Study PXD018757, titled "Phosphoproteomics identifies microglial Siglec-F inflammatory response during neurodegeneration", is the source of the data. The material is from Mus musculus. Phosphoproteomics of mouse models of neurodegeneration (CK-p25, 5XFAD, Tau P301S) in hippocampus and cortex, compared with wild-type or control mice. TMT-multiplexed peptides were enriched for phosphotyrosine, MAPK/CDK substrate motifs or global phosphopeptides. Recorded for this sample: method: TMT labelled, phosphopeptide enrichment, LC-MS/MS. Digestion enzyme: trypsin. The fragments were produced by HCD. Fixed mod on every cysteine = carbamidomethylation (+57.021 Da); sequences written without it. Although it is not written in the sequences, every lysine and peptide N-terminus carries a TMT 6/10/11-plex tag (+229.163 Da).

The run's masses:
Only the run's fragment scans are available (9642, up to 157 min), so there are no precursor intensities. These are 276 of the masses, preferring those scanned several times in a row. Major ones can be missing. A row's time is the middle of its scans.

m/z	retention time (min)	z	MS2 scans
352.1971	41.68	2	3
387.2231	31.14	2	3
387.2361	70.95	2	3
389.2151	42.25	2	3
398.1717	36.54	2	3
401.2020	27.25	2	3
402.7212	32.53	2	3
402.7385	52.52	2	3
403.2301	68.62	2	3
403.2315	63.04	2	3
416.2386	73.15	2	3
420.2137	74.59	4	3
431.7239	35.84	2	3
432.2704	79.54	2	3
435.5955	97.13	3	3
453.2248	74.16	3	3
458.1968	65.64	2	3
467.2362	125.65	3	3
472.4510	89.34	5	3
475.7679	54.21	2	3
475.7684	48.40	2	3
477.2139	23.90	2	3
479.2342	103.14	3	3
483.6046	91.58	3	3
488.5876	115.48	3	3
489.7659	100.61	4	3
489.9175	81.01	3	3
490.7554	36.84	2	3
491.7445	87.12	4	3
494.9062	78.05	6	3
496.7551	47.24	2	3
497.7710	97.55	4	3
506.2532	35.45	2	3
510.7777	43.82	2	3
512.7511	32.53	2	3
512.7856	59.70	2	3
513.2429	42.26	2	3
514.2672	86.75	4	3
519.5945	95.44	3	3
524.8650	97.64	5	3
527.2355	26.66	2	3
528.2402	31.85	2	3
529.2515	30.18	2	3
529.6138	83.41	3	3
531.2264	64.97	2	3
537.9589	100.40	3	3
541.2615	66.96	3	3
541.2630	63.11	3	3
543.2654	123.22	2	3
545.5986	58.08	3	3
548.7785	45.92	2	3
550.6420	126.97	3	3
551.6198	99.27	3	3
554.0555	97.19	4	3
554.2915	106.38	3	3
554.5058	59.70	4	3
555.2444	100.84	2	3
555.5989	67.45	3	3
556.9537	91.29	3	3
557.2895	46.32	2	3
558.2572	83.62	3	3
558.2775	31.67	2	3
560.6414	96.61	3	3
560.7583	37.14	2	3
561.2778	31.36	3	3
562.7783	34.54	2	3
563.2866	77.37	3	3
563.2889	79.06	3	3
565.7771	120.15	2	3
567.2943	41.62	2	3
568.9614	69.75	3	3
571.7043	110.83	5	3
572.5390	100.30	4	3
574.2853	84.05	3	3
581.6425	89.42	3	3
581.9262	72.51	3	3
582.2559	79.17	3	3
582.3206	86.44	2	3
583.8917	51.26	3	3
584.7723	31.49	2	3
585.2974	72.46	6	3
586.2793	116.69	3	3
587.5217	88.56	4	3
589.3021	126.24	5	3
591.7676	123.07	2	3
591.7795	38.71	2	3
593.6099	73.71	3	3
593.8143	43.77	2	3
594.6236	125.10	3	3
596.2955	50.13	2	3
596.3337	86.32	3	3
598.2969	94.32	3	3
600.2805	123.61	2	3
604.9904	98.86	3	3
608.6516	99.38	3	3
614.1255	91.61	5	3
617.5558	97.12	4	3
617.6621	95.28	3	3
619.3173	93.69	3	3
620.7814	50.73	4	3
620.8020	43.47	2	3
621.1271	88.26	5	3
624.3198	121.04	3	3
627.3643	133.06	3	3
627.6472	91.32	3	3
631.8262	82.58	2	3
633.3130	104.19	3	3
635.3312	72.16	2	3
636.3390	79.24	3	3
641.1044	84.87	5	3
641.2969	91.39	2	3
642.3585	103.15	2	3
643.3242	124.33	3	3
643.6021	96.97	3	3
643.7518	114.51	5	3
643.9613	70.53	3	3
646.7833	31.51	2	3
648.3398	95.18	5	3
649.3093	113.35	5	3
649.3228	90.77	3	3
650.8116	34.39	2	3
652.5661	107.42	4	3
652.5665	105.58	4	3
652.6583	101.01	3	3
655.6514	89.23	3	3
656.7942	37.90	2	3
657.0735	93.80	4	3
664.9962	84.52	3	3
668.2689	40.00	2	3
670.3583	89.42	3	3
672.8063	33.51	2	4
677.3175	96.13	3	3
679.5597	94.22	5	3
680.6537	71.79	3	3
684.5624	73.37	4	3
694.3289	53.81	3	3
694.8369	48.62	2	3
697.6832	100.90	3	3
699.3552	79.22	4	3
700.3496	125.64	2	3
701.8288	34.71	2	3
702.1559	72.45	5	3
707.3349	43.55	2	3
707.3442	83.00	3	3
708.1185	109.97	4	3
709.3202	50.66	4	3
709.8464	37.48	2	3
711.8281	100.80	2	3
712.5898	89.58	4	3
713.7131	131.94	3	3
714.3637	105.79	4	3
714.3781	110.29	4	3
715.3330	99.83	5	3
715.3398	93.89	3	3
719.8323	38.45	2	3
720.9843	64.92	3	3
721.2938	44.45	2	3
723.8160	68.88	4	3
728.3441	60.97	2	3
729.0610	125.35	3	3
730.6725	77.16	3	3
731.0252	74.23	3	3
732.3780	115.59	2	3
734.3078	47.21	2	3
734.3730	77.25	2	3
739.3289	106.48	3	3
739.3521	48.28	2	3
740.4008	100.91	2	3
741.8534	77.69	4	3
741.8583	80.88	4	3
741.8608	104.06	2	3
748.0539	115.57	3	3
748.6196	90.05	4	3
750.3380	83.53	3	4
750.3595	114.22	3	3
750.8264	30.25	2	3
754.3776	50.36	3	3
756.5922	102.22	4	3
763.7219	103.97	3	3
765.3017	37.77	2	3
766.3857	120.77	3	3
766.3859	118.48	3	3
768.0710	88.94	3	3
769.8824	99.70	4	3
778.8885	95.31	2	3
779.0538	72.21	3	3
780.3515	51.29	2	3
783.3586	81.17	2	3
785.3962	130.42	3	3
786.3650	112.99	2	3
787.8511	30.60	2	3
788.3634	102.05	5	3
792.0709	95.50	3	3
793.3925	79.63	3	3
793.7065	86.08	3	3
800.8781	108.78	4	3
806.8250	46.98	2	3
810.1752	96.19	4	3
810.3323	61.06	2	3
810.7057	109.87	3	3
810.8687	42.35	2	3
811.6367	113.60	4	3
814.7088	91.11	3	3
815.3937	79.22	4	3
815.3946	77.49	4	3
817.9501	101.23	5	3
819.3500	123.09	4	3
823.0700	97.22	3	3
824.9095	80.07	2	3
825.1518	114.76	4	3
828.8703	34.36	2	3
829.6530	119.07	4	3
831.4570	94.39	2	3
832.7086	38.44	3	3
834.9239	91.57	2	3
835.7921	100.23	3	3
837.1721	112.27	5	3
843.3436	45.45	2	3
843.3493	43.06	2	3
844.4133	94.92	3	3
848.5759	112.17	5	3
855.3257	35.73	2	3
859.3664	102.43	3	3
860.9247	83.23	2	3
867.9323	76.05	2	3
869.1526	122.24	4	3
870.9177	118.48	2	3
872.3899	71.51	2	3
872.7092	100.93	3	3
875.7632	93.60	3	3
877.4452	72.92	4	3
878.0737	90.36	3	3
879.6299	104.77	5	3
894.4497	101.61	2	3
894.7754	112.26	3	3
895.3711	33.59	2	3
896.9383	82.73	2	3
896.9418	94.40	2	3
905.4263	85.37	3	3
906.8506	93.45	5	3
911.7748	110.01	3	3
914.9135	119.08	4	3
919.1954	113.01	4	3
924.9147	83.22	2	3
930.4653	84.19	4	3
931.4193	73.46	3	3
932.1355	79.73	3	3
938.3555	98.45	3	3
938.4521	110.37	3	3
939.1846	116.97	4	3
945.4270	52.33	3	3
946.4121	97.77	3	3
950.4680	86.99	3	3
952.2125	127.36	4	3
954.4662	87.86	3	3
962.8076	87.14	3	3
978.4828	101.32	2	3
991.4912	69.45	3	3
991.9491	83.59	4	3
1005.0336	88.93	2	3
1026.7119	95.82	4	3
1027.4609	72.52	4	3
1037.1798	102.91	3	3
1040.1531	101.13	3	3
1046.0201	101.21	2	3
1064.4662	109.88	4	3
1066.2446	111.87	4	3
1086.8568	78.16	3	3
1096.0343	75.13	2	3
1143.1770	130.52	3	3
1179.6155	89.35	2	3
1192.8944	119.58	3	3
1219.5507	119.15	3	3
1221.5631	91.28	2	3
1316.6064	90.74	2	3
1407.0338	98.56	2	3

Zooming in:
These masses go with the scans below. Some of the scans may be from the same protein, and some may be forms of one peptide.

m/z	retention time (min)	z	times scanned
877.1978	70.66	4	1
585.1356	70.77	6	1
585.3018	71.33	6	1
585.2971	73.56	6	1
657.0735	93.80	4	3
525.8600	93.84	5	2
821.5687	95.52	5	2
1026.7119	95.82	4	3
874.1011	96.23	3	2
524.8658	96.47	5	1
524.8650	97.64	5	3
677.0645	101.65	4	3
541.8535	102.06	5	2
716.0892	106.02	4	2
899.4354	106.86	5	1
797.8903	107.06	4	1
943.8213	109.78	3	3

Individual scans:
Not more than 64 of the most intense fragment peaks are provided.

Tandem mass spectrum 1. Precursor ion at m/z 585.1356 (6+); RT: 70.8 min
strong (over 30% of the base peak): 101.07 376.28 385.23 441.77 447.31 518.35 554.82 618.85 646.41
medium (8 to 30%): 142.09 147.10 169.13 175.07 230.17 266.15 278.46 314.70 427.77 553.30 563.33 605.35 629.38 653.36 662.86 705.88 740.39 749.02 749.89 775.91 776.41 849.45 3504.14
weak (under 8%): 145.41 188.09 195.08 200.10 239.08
Identified fragments:
376.28 → y(1) +K
447.31 → y(2) +A
518.35 → y(3) +A
646.41 → y(4) +Q
385.23 → b(5)^2
441.77 → b(6)^2 +L
554.82 → b(8)^2 +PE
618.85 → b(9)^2 +Q
705.88 → b(11)^2 +SS
629.38 → y(4)-17
653.36 → b(10)-18^2
740.39 → b(12)-98^2
775.91 → b(13)-98^2
175.07 → int SS
200.10 → int AQ
101.07 → immonium Q
230.17 → intact tag
776.41 → b(13)-98^2+i
Peptide call: ARPSQLPEQSSS(ph)AQQNGSVSDISPVQAAK (45%); or ARPSQLPEQS(ph)SSAQQNGSVSDISPVQAAK (35%); or ARPSQLPEQSS(ph)SAQQNGSVSDISPVQAAK (10%)

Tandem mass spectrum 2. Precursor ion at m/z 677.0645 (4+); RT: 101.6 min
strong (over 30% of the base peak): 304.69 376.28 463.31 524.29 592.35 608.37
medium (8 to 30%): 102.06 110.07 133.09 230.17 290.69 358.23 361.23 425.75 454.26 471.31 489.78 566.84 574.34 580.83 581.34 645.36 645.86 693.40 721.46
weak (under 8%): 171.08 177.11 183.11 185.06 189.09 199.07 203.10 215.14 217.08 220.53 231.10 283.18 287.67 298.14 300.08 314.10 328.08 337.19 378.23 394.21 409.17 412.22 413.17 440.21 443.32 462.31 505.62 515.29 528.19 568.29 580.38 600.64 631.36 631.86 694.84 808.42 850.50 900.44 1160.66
Identified fragments:
376.28 → y(1) +K
463.31 → y(2) +S
592.35 → y(3) +E
693.40 → y(4) +T
808.42 → y(5) +D
358.23 → b(1) +Q
471.31 → b(2) +L
608.37 → b(3) +H
304.69 → b(3)^2
721.46 → b(4) +I
361.23 → b(4)^2
850.50 → b(5) +E
425.75 → b(5)^2
454.26 → b(6)^2 +G
489.78 → b(7)^2 +A
574.34 → y(3)-18
287.67 → y(3)-18^2
524.29 → b(8)-98^2
1160.66 → b(9)-98
580.83 → b(9)-98^2
645.36 → b(10)-98^2
443.32 → a(2)
580.38 → a(3)
189.09 → int DT-28
199.07 → int DT-18
203.10 → int TE-28
217.08 → int DT
231.10 → int TE
102.06 → immonium E
110.07 → immonium H
230.17 → intact tag
581.34 → b(9)-98^2+i
645.86 → b(10)-98^2+i
Peptide call: QLHIEGAS(ph)LELS(ph)DDDTESK (99%)

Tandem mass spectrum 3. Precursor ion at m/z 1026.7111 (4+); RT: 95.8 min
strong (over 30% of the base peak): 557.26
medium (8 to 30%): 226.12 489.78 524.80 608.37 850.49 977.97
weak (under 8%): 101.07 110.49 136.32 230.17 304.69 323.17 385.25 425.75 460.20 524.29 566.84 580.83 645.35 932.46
Identified fragments:
460.20 → y(4)
557.26 → y(5) +P
608.37 → b(3) +QLH
304.69 → b(3)^2
850.49 → b(5) +IE
425.75 → b(5)^2
489.78 → b(7)^2 +GA
524.29 → b(8)-98^2
580.83 → b(9)-98^2
645.35 → b(10)-98^2
226.12 → int QP
323.17 → int QPP
101.07 → immonium Q
230.17 → intact tag
Peptide call: QLHIEGAS(ph)LELSDDDTESKTS(ph)DVNDTQPPQSE (15%); or QLHIEGAS(ph)LELSDDDTES(ph)KTSDVNDTQPPQSE (15%); or QLHIEGAS(ph)LELS(ph)DDDTESKTSDVNDTQPPQSE (15%); or QLHIEGAS(ph)LELSDDDTESKT(ph)SDVNDTQPPQSE (10%)

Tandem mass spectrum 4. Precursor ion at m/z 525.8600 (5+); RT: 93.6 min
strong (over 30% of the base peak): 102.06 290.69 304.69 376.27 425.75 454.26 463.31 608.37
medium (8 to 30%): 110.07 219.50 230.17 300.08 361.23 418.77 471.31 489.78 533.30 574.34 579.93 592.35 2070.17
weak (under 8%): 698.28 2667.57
Compared with scan 2, the neutral mass is about 79.97 Da lighter. Shared peaks include scan 2's b(3)^2, b(4)^2, b(5)^2, b(6)^2, b(7)^2, y(1), y(2) and y(3).
Identified fragments:
376.27 → y(1) +K
463.31 → y(2) +S
592.35 → y(3) +E
471.31 → b(2) +QL
608.37 → b(3) +H
304.69 → b(3)^2
361.23 → b(4)^2 +I
425.75 → b(5)^2 +E
454.26 → b(6)^2 +G
489.78 → b(7)^2 +A
533.30 → b(8)^2 +S
574.34 → y(3)-18
102.06 → immonium E
110.07 → immonium H
230.17 → intact tag
Peptide call: QLHIEGASLELS(ph)DDDTESK (65%); or QLHIEGASLELSDDDT(ph)ESK (30%)

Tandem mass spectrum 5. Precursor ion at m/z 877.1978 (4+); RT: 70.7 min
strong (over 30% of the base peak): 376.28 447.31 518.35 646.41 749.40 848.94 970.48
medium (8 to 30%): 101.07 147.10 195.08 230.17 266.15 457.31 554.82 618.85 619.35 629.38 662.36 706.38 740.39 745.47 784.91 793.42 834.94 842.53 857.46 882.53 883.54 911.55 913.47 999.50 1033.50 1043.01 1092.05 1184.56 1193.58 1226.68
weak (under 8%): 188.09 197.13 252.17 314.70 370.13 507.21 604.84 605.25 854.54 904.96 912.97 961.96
Identified fragments:
376.28 → y(1) +K
447.31 → y(2) +A
518.35 → y(3) +A
646.41 → y(4) +Q
745.47 → y(5) +V
842.53 → y(6) +P
457.31 → b(2) +AR
882.53 → b(6)
554.82 → b(8)^2 +PE
618.85 → b(9)^2 +Q
662.36 → b(10)^2 +S
749.40 → b(12)^2 +SS
784.91 → b(13)^2 +A
848.94 → b(14)^2 +Q
912.97 → b(15)^2 +Q
629.38 → y(4)-17
911.55 → y(7)-98
1226.68 → y(10)-98
740.39 → b(12)-18^2
1033.50 → b(18)-17^2
854.54 → a(6)
197.13 → int PV
101.07 → immonium Q
230.17 → intact tag
883.54 → b(6)+i
Peptide call: ARPSQLPEQSSSAQQNGSVSDIS(ph)PVQAAK (85%); or ARPSQLPEQSSSAQQNGSVS(ph)DISPVQAAK (10%)

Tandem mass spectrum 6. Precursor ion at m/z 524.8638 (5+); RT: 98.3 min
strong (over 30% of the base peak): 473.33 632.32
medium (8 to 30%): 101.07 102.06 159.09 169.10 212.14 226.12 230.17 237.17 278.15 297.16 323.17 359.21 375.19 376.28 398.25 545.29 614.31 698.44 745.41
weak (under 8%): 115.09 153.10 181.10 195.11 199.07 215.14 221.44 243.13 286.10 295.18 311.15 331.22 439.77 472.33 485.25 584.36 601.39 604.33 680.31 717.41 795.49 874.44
Identified fragments:
376.28 → y(1) +K
473.33 → y(2) +P
237.17 → y(2)^2
601.39 → y(3) +Q
698.44 → y(4) +P
795.49 → y(5) +P
398.25 → y(5)^2
359.21 → b(1) +E
545.29 → b(2) +W
632.32 → b(3) +S
745.41 → b(4) +L
874.44 → b(5) +E
584.36 → y(3)-17
439.77 → y(6)-98^2
614.31 → b(3)-18
331.22 → a(1)
604.33 → a(3)
717.41 → a(4)
169.10 → int PA
195.11 → int PP
215.14 → int LE-28
226.12 → int PQ
243.13 → int LE
297.16 → int PAQ
323.17 → int PPQ
101.07 → immonium Q
102.06 → immonium E
159.09 → immonium W
230.17 → intact tag
Peptide call: EWSLESSPAQNWT(ph)PPQPK (70%); or EWSLESS(ph)PAQNWTPPQPK (25%); or EWSLES(ph)SPAQNWTPPQPK (5%)

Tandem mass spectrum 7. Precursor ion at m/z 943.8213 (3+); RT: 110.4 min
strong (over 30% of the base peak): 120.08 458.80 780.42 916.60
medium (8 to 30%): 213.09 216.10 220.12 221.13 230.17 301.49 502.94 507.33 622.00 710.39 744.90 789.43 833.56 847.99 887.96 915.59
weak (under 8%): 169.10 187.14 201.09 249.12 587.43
Identified fragments:
587.43 → b(1) +K
833.56 → b(3) +VF
710.39 → b(8)^2
789.43 → b(10)^2 +SA
916.60 → b(4)-98
458.80 → b(4)-98^2
507.33 → b(5)-98^2
744.90 → b(9)-18^2
780.42 → b(10)-18^2
847.99 → b(12)-98^2
887.96 → b(12)-18^2
201.09 → int AE
216.10 → int SQ
221.13 → int TF-28
249.12 → int TF
120.08 → immonium F
230.17 → intact tag
Peptide call: KVFT(ph)PPPNSASQAGDAETLTFI (90%)

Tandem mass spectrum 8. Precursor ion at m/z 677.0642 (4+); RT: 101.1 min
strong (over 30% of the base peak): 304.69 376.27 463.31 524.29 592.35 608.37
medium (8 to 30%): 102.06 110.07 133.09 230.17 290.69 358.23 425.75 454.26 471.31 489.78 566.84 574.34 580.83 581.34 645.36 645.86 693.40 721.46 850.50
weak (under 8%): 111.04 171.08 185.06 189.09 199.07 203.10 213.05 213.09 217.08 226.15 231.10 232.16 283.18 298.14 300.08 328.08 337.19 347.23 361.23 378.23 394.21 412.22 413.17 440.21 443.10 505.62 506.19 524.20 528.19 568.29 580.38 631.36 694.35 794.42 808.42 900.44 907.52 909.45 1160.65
Same precursor as scan 2. The peaks in common include that scan's b(5)^2, b(6)^2, b(7)^2, y(1), y(2), y(3), y(4) and y(5).
Identified fragments:
376.27 → y(1) +K
463.31 → y(2) +S
232.16 → y(2)^2
592.35 → y(3) +E
693.40 → y(4) +T
808.42 → y(5) +D
358.23 → b(1) +Q
471.31 → b(2) +L
608.37 → b(3) +H
304.69 → b(3)^2
721.46 → b(4) +I
361.23 → b(4)^2
850.50 → b(5) +E
425.75 → b(5)^2
907.52 → b(6) +G
454.26 → b(6)^2
489.78 → b(7)^2 +A
694.35 → b(10)^2 +S(ph)LE
574.34 → y(3)-18
524.29 → b(8)-98^2
1160.65 → b(9)-98
580.83 → b(9)-98^2
645.36 → b(10)-98^2
580.38 → a(3)
189.09 → int DT-28
199.07 → int DT-18
203.10 → int TE-28
213.09 → int TE-18
217.08 → int DT
231.10 → int TE
102.06 → immonium E
110.07 → immonium H
230.17 → intact tag
581.34 → b(9)-98^2+i
645.86 → b(10)-98^2+i
Peptide call: QLHIEGAS(ph)LELS(ph)DDDTESK (99%)

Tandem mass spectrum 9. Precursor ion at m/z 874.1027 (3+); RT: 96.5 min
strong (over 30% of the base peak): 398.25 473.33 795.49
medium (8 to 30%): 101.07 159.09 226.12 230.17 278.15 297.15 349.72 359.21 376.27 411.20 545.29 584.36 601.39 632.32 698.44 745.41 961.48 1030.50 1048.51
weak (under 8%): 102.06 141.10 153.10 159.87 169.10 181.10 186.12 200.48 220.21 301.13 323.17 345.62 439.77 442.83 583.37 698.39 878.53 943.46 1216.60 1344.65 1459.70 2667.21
Identified fragments:
376.27 → y(1) +K
473.33 → y(2) +P
601.39 → y(3) +Q
698.44 → y(4) +P
349.72 → y(4)^2
795.49 → y(5) +P
398.25 → y(5)^2
359.21 → b(1) +E
545.29 → b(2) +W
632.32 → b(3) +S
745.41 → b(4) +L
961.48 → b(6) +ES
1048.51 → b(7) +S
1216.60 → b(9) +PA
1344.65 → b(10) +Q
583.37 → y(3)-18
584.36 → y(3)-17
878.53 → y(6)-98
439.77 → y(6)-98^2
943.46 → b(6)-18
1030.50 → b(7)-18
141.10 → int PA-28
169.10 → int PA
226.12 → int PQ
297.15 → int PAQ
301.13 → int NW
323.17 → int PPQ
411.20 → int PAQN
101.07 → immonium Q
102.06 → immonium E
159.09 → immonium W
230.17 → intact tag
Peptide call: EWSLESSPAQNWT(ph)PPQPK (99%)

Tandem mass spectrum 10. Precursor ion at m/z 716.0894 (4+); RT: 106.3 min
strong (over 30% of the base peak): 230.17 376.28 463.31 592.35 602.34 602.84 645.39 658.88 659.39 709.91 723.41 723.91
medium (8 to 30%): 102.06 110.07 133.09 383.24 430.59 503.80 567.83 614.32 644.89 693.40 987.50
Compared with scan 2, this peptide measures about 156.10 Da heavier. Recurring here: that scan's y(1), y(2), y(3) and y(4). Shifted by that mass, divided by the ion's charge: scan 2's b(5)^2 to 503.80 (b(6)^2 here), b(7)^2 to 567.83 (b(8)^2 here).
Identified fragments:
376.28 → y(1) +K
463.31 → y(2) +S
592.35 → y(3) +E
693.40 → y(4) +T
503.80 → b(6)^2
567.83 → b(8)^2 +GA
602.34 → b(9)-98^2
658.88 → b(10)-98^2
723.41 → b(11)-98^2
102.06 → immonium E
110.07 → immonium H
230.17 → intact tag
602.84 → b(9)-98^2+i
659.39 → b(10)-98^2+i
723.91 → b(11)-98^2+i
Peptide call: RQLHIEGAS(ph)LELS(ph)DDDTESK (90%)

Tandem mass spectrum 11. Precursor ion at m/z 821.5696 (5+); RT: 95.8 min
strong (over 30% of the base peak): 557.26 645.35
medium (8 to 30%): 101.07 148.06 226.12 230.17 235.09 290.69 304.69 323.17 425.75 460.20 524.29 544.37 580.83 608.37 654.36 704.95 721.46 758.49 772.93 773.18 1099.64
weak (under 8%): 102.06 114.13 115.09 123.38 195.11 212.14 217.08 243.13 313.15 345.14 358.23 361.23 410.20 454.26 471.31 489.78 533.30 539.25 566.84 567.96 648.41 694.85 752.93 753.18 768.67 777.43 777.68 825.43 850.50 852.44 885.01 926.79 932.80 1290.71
Identified fragments:
148.06 → y(1) +E
235.09 → y(2) +S
460.20 → y(4) +PQ
557.26 → y(5) +P
358.23 → b(1) +Q
471.31 → b(2) +L
608.37 → b(3) +H
304.69 → b(3)^2
721.46 → b(4) +I
361.23 → b(4)^2
850.50 → b(5) +E
425.75 → b(5)^2
454.26 → b(6)^2 +G
489.78 → b(7)^2 +A
217.08 → y(2)-18
345.14 → y(3)-18
539.25 → y(5)-18
524.29 → b(8)-98^2
580.83 → b(9)-98^2
645.35 → b(10)-98^2
195.11 → int PP
226.12 → int QP
243.13 → int IE
313.15 → int PQS
323.17 → int QPP
410.20 → int PPQS
101.07 → immonium Q
102.06 → immonium E
230.17 → intact tag
Peptide call: QLHIEGAS(ph)LELSDDDTESKTS(ph)DVNDTQPPQSE (15%); or QLHIEGAS(ph)LELSDDDTES(ph)KTSDVNDTQPPQSE (15%); or QLHIEGAS(ph)LELS(ph)DDDTESKTSDVNDTQPPQSE (10%); or QLHIEGAS(ph)LELSDDDT(ph)ESKTSDVNDTQPPQSE (10%)

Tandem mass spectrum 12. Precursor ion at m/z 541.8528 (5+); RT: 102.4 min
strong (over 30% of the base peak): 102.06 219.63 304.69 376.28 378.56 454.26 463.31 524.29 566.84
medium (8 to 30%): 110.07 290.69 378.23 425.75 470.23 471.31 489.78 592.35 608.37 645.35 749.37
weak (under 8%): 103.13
The same neutral mass as scan 8, in a different charge state. Shared peaks include that scan's b(3), b(3)^2, b(5)^2, b(6)^2, b(7)^2, y(1), y(2) and y(3).
Identified fragments:
376.28 → y(1) +K
463.31 → y(2) +S
592.35 → y(3) +E
471.31 → b(2) +QL
608.37 → b(3) +H
304.69 → b(3)^2
425.75 → b(5)^2 +IE
454.26 → b(6)^2 +G
489.78 → b(7)^2 +A
524.29 → b(8)-98^2
645.35 → b(10)-98^2
102.06 → immonium E
110.07 → immonium H
Peptide call: QLHIEGAS(ph)LELS(ph)DDDTESK (60%); or QLHIEGAS(ph)LELSDDDT(ph)ESK (35%)

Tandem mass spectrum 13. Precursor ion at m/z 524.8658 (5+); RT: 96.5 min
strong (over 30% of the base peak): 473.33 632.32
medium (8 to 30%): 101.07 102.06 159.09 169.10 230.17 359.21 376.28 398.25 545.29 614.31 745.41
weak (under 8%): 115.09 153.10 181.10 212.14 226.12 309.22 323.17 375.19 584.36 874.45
The same neutral mass as scan 9, at another charge and at about the same time. A modification may sit on another residue here, which would move the fragments between the two sites. Recurring here: scan 9's b(1), b(2), b(3), b(4), y(1), y(2) and y(5)^2.
Identified fragments:
376.28 → y(1) +K
473.33 → y(2) +P
398.25 → y(5)^2 +PPQ
359.21 → b(1) +E
545.29 → b(2) +W
632.32 → b(3) +S
745.41 → b(4) +L
874.45 → b(5) +E
584.36 → y(3)-17
614.31 → b(3)-18
169.10 → int PA
226.12 → int PQ
323.17 → int PPQ
101.07 → immonium Q
102.06 → immonium E
159.09 → immonium W
230.17 → intact tag
Peptide call: EWSLESS(ph)PAQNWTPPQPK (50%); or EWSLESSPAQNWT(ph)PPQPK (25%); or EWSLES(ph)SPAQNWTPPQPK (10%)

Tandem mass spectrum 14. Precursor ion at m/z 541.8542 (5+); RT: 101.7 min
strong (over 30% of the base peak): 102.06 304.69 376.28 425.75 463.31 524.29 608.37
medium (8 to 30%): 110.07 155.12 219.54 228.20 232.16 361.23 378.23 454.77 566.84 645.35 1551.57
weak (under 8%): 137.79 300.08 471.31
The same neutral mass as scan 2, at another charge and at about the same time. Recurring here: that scan's b(2), b(3), b(3)^2, b(4)^2, b(5)^2, y(1) and y(2).
Identified fragments:
376.28 → y(1) +K
463.31 → y(2) +S
232.16 → y(2)^2
471.31 → b(2) +QL
608.37 → b(3) +H
304.69 → b(3)^2
361.23 → b(4)^2 +I
425.75 → b(5)^2 +E
524.29 → b(8)-98^2
645.35 → b(10)-98^2
102.06 → immonium E
110.07 → immonium H
Peptide call: QLHIEGAS(ph)LELS(ph)DDDTESK (55%); or QLHIEGAS(ph)LELSDDDT(ph)ESK (35%)

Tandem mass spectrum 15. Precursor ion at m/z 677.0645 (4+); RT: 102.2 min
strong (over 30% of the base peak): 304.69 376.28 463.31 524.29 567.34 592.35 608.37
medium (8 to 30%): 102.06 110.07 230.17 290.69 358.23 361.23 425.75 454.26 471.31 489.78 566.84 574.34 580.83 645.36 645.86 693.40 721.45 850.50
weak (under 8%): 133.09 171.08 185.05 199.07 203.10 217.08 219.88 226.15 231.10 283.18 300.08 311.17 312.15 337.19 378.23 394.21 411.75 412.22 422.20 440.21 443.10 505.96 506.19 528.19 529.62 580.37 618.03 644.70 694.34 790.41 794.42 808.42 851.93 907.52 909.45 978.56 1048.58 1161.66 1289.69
Same precursor as scan 2. Shared peaks include scan 2's b(5)^2, b(6)^2, b(7)^2, y(1), y(2), y(3), y(4) and y(5).
Identified fragments:
376.28 → y(1) +K
463.31 → y(2) +S
592.35 → y(3) +E
693.40 → y(4) +T
808.42 → y(5) +D
358.23 → b(1) +Q
471.31 → b(2) +L
608.37 → b(3) +H
304.69 → b(3)^2
721.45 → b(4) +I
361.23 → b(4)^2
850.50 → b(5) +E
425.75 → b(5)^2
907.52 → b(6) +G
454.26 → b(6)^2
978.56 → b(7) +A
489.78 → b(7)^2
694.34 → b(10)^2 +S(ph)LE
574.34 → y(3)-18
790.41 → y(5)-18
524.29 → b(8)-98^2
580.83 → b(9)-98^2
1289.69 → b(10)-98
645.36 → b(10)-98^2
580.37 → a(3)
199.07 → int DT-18
203.10 → int TE-28
217.08 → int DT
231.10 → int TE
102.06 → immonium E
110.07 → immonium H
230.17 → intact tag
645.86 → b(10)-98^2+i
Peptide call: QLHIEGAS(ph)LELS(ph)DDDTESK (99%)

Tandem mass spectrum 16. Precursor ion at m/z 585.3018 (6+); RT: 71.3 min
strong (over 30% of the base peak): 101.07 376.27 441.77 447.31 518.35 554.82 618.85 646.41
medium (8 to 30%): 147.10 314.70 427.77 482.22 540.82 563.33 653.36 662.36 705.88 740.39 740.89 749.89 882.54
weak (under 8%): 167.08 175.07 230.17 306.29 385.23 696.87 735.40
Identified fragments:
376.27 → y(1) +K
447.31 → y(2) +A
518.35 → y(3) +A
646.41 → y(4) +Q
385.23 → b(5)^2
882.54 → b(6) +L
441.77 → b(6)^2
554.82 → b(8)^2 +PE
618.85 → b(9)^2 +Q
662.36 → b(10)^2 +S
705.88 → b(11)^2 +S
653.36 → b(10)-18^2
696.87 → b(11)-18^2
740.39 → b(12)-18^2
175.07 → int SS
101.07 → immonium Q
230.17 → intact tag
740.89 → b(12)-18^2+i
Peptide call: ARPSQLPEQSSSAQQNGSVSDIS(ph)PVQAAK with an M+1 precursor (35%); or ARPSQLPEQSSS(ph)AQQNGSVSDISPVQAAK with an M+1 precursor (15%); or ARPSQLPEQSS(ph)SAQQNGSVSDISPVQAAK with an M+1 precursor (10%); or ARPSQLPEQSSSAQQNGSVS(ph)DISPVQAAK with an M+1 precursor (10%)

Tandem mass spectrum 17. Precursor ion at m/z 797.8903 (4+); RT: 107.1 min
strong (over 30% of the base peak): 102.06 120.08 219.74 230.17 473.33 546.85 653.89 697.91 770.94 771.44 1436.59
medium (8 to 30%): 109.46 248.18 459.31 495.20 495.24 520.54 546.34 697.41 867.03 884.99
Identified fragments: none
Peptide call: no peptide assigned

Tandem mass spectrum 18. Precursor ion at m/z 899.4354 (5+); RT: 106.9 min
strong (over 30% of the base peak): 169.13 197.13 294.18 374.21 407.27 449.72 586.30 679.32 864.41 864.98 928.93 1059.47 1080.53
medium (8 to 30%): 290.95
Identified fragments:
374.21 → y(4)
449.72 → y(9)^2
679.32 → b(10)^2
864.41 → b(13)^2 +LQE
928.93 → b(14)^2 +E
1080.53 → y(11)-98
586.30 → b(4)-98
169.13 → int PV-28
197.13 → int PV
294.18 → int PPV
407.27 → int PPVL
Peptide call: EASS(ph)PPTHIQLQEEMEPVEGPAPPVLIQLS(ph)PPNTDAGAR with an M+1 precursor (40%); or EAS(ph)SPPTHIQLQEEMEPVEGPAPPVLIQLS(ph)PPNTDAGAR with an M+1 precursor (15%)

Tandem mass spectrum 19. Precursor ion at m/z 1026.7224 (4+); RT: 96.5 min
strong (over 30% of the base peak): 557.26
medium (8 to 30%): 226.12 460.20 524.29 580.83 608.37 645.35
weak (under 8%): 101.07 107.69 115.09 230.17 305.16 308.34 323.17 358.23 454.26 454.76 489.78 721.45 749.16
Identified fragments:
460.20 → y(4)
557.26 → y(5) +P
358.23 → b(1) +Q
608.37 → b(3) +LH
721.45 → b(4) +I
454.26 → b(6)^2 +EG
489.78 → b(7)^2 +A
524.29 → b(8)-98^2
580.83 → b(9)-98^2
645.35 → b(10)-98^2
226.12 → int QP
323.17 → int QPP
101.07 → immonium Q
230.17 → intact tag
454.76 → b(6)^2+i
Peptide call: QLHIEGAS(ph)LELSDDDTESKTS(ph)DVNDTQPPQSE (20%); or QLHIEGAS(ph)LELSDDDTES(ph)KTSDVNDTQPPQSE (20%); or QLHIEGAS(ph)LELS(ph)DDDTESKTSDVNDTQPPQSE (15%); or QLHIEGAS(ph)LELSDDDTESKT(ph)SDVNDTQPPQSE (10%)

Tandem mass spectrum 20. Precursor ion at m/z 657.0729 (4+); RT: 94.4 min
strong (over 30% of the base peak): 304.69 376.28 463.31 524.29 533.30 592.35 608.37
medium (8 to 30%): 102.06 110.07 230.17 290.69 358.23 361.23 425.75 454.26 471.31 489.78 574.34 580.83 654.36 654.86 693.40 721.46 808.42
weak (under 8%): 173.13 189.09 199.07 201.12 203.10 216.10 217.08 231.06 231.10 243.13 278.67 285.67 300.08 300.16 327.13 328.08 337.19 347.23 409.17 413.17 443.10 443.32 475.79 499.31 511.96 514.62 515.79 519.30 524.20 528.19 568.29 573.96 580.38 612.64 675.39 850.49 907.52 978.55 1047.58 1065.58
Relative to scan 8, the neutral mass is about 79.97 Da lighter. The peaks in common include that scan's b(6), b(6)^2, b(7)^2, y(1), y(2), y(3), y(4) and y(5). Shifted by that mass, divided by the ion's charge: scan 8's b(10)^2 to 654.36.
Identified fragments:
376.28 → y(1) +K
463.31 → y(2) +S
592.35 → y(3) +E
693.40 → y(4) +T
808.42 → y(5) +D
358.23 → b(1) +Q
471.31 → b(2) +L
608.37 → b(3) +H
304.69 → b(3)^2
721.46 → b(4) +I
361.23 → b(4)^2
850.49 → b(5) +E
425.75 → b(5)^2
907.52 → b(6) +G
454.26 → b(6)^2
978.55 → b(7) +A
489.78 → b(7)^2
1065.58 → b(8) +S
533.30 → b(8)^2
654.36 → b(10)^2 +LE
574.34 → y(3)-18
675.39 → y(4)-18
1047.58 → b(8)-18
524.29 → b(8)-18^2
580.83 → b(9)-18^2
443.32 → a(2)
580.38 → a(3)
173.13 → int SL-28
189.09 → int DT-28
199.07 → int DT-18
201.12 → int SL
203.10 → int TE-28
216.10 → int GAS
217.08 → int DT
231.06 → int DD
231.10 → int TE
243.13 → int IE
300.16 → int IEG
102.06 → immonium E
110.07 → immonium H
230.17 → intact tag
654.86 → b(10)^2+i
Peptide call: QLHIEGASLELS(ph)DDDTESK (90%); or QLHIEGAS(ph)LELSDDDTESK (5%)

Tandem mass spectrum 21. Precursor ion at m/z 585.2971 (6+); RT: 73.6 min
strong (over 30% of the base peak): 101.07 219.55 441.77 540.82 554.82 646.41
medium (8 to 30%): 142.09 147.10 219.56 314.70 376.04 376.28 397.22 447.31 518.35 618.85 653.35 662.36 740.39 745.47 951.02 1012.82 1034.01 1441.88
Relative to scan 5, this peptide measures about 0.98 Da heavier. Recurring here: scan 5's b(8)^2, b(9)^2, b(10)^2, y(1), y(2), y(3), y(4) and y(5).
Identified fragments:
376.28 → y(1) +K
447.31 → y(2) +A
518.35 → y(3) +A
646.41 → y(4) +Q
745.47 → y(5) +V
441.77 → b(6)^2
554.82 → b(8)^2 +PE
618.85 → b(9)^2 +Q
662.36 → b(10)^2 +S
653.35 → b(10)-18^2
740.39 → b(12)-98^2
101.07 → immonium Q
Peptide call: ARPSQLPEQSS(ph)SAQQN(deam)GSVSDISPVQAAK (70%)

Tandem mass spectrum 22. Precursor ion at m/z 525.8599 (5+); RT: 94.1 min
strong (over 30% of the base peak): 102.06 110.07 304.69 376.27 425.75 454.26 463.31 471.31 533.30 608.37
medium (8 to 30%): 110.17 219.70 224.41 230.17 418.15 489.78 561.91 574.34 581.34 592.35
Same neutral mass as scan 20, at another charge and at about the same time. Shared peaks include scan 20's b(3)^2, b(5)^2, b(6)^2, b(7)^2, b(8)^2, y(1), y(2) and y(3).
Identified fragments:
376.27 → y(1) +K
463.31 → y(2) +S
592.35 → y(3) +E
471.31 → b(2) +QL
608.37 → b(3) +H
304.69 → b(3)^2
425.75 → b(5)^2 +IE
454.26 → b(6)^2 +G
489.78 → b(7)^2 +A
533.30 → b(8)^2 +S
574.34 → y(3)-18
102.06 → immonium E
110.07 → immonium H
230.17 → intact tag
Peptide call: QLHIEGASLELS(ph)DDDTESK (60%); or QLHIEGASLELSDDDT(ph)ESK (30%); or QLHIEGAS(ph)LELSDDDTESK (5%)

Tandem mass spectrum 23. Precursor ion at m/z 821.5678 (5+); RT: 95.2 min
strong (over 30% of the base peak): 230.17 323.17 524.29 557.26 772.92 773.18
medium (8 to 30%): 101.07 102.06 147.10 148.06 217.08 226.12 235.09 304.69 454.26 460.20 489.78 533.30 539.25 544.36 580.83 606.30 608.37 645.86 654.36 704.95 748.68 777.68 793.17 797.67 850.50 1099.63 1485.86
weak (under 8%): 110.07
Identified fragments:
148.06 → y(1) +E
235.09 → y(2) +S
460.20 → y(4) +PQ
557.26 → y(5) +P
608.37 → b(3) +QLH
304.69 → b(3)^2
850.50 → b(5) +IE
454.26 → b(6)^2 +G
489.78 → b(7)^2 +A
533.30 → b(8)^2 +S
654.36 → b(10)^2 +LE
217.08 → y(2)-18
539.25 → y(5)-18
524.29 → b(8)-18^2
580.83 → b(9)-18^2
226.12 → int QP
323.17 → int QPP
101.07 → immonium Q
102.06 → immonium E
110.07 → immonium H
230.17 → intact tag
Peptide call: QLHIEGASLELSDDDTES(ph)KTS(ph)DVNDTQPPQSE (5%); or QLHIEGASLELS(ph)DDDTESKTS(ph)DVNDTQPPQSE (5%); or QLHIEGASLELS(ph)DDDTES(ph)KTSDVNDTQPPQSE (5%); or QLHIEGASLELSDDDTESKTS(ph)DVNDT(ph)QPPQSE (5%)

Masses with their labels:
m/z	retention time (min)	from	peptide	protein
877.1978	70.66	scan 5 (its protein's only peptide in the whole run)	ARPSQLPEQSSSAQQNGSVSDIS(ph)PVQAAK (site uncertain)	Kif2a (or a close relative) (rests on one peptide)
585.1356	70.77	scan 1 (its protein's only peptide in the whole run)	ARPSQLPEQSSS(ph)AQQNGSVSDISPVQAAK (site uncertain)	Kif2a (or a close relative) (rests on one peptide)
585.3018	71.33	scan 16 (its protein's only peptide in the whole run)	ARPSQLPEQSSSAQQNGSVSDIS(ph)PVQAAK with an M+1 precursor (only a guess)	Kif2a (or a close relative), if the peptide is right (rests on one peptide)
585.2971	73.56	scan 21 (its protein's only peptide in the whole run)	ARPSQLPEQSS(ph)SAQQN(deam)GSVSDISPVQAAK (uncertain)	Kif2a (or a close relative), if the peptide is right (rests on one peptide)
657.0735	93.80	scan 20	QLHIEGASLELS(ph)DDDTESK (site uncertain)	Myh10
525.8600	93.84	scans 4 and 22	QLHIEGASLELS(ph)DDDTESK (site uncertain)	Myh10
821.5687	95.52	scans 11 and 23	QLHIEGAS(ph)LELSDDDTESKTS(ph)DVNDTQPPQSE (only a guess)	Myh10, if the peptide is right
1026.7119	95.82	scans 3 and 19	QLHIEGAS(ph)LELSDDDTESKTS(ph)DVNDTQPPQSE (only a guess)	Myh10, if the peptide is right
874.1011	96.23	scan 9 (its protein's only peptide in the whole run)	EWSLESSPAQNWT(ph)PPQPK	Arfgap1 (rests on one peptide)
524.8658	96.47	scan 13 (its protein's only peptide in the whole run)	EWSLESS(ph)PAQNWTPPQPK (site uncertain)	Arfgap1 (rests on one peptide)
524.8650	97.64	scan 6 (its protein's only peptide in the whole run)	EWSLESSPAQNWT(ph)PPQPK (site uncertain)	Arfgap1 (rests on one peptide)
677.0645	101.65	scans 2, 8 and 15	QLHIEGAS(ph)LELS(ph)DDDTESK	Myh10
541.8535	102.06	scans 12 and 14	QLHIEGAS(ph)LELS(ph)DDDTESK (site uncertain)	Myh10
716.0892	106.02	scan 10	RQLHIEGAS(ph)LELS(ph)DDDTESK	Myh10
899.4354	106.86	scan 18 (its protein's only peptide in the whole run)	EASS(ph)PPTHIQLQEEMEPVEGPAPPVLIQLS(ph)PPNTDAGAR with an M+1 precursor (only a guess)	Acin1, if the peptide is right (rests on one peptide)
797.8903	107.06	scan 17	unassigned	-
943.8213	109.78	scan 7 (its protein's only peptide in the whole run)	KVFT(ph)PPPNSASQAGDAETLTFI	Ift46 (rests on one peptide)

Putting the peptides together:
- Scans 2, 4, 8, 10, 12, 14, 15, 20 and 22: 2 peptides of Myosin-10 (Myh10, Q61879). These scans cover residues 1944-1963 of its 1976 residues. Scans 3, 11, 19 and 23 may belong here too.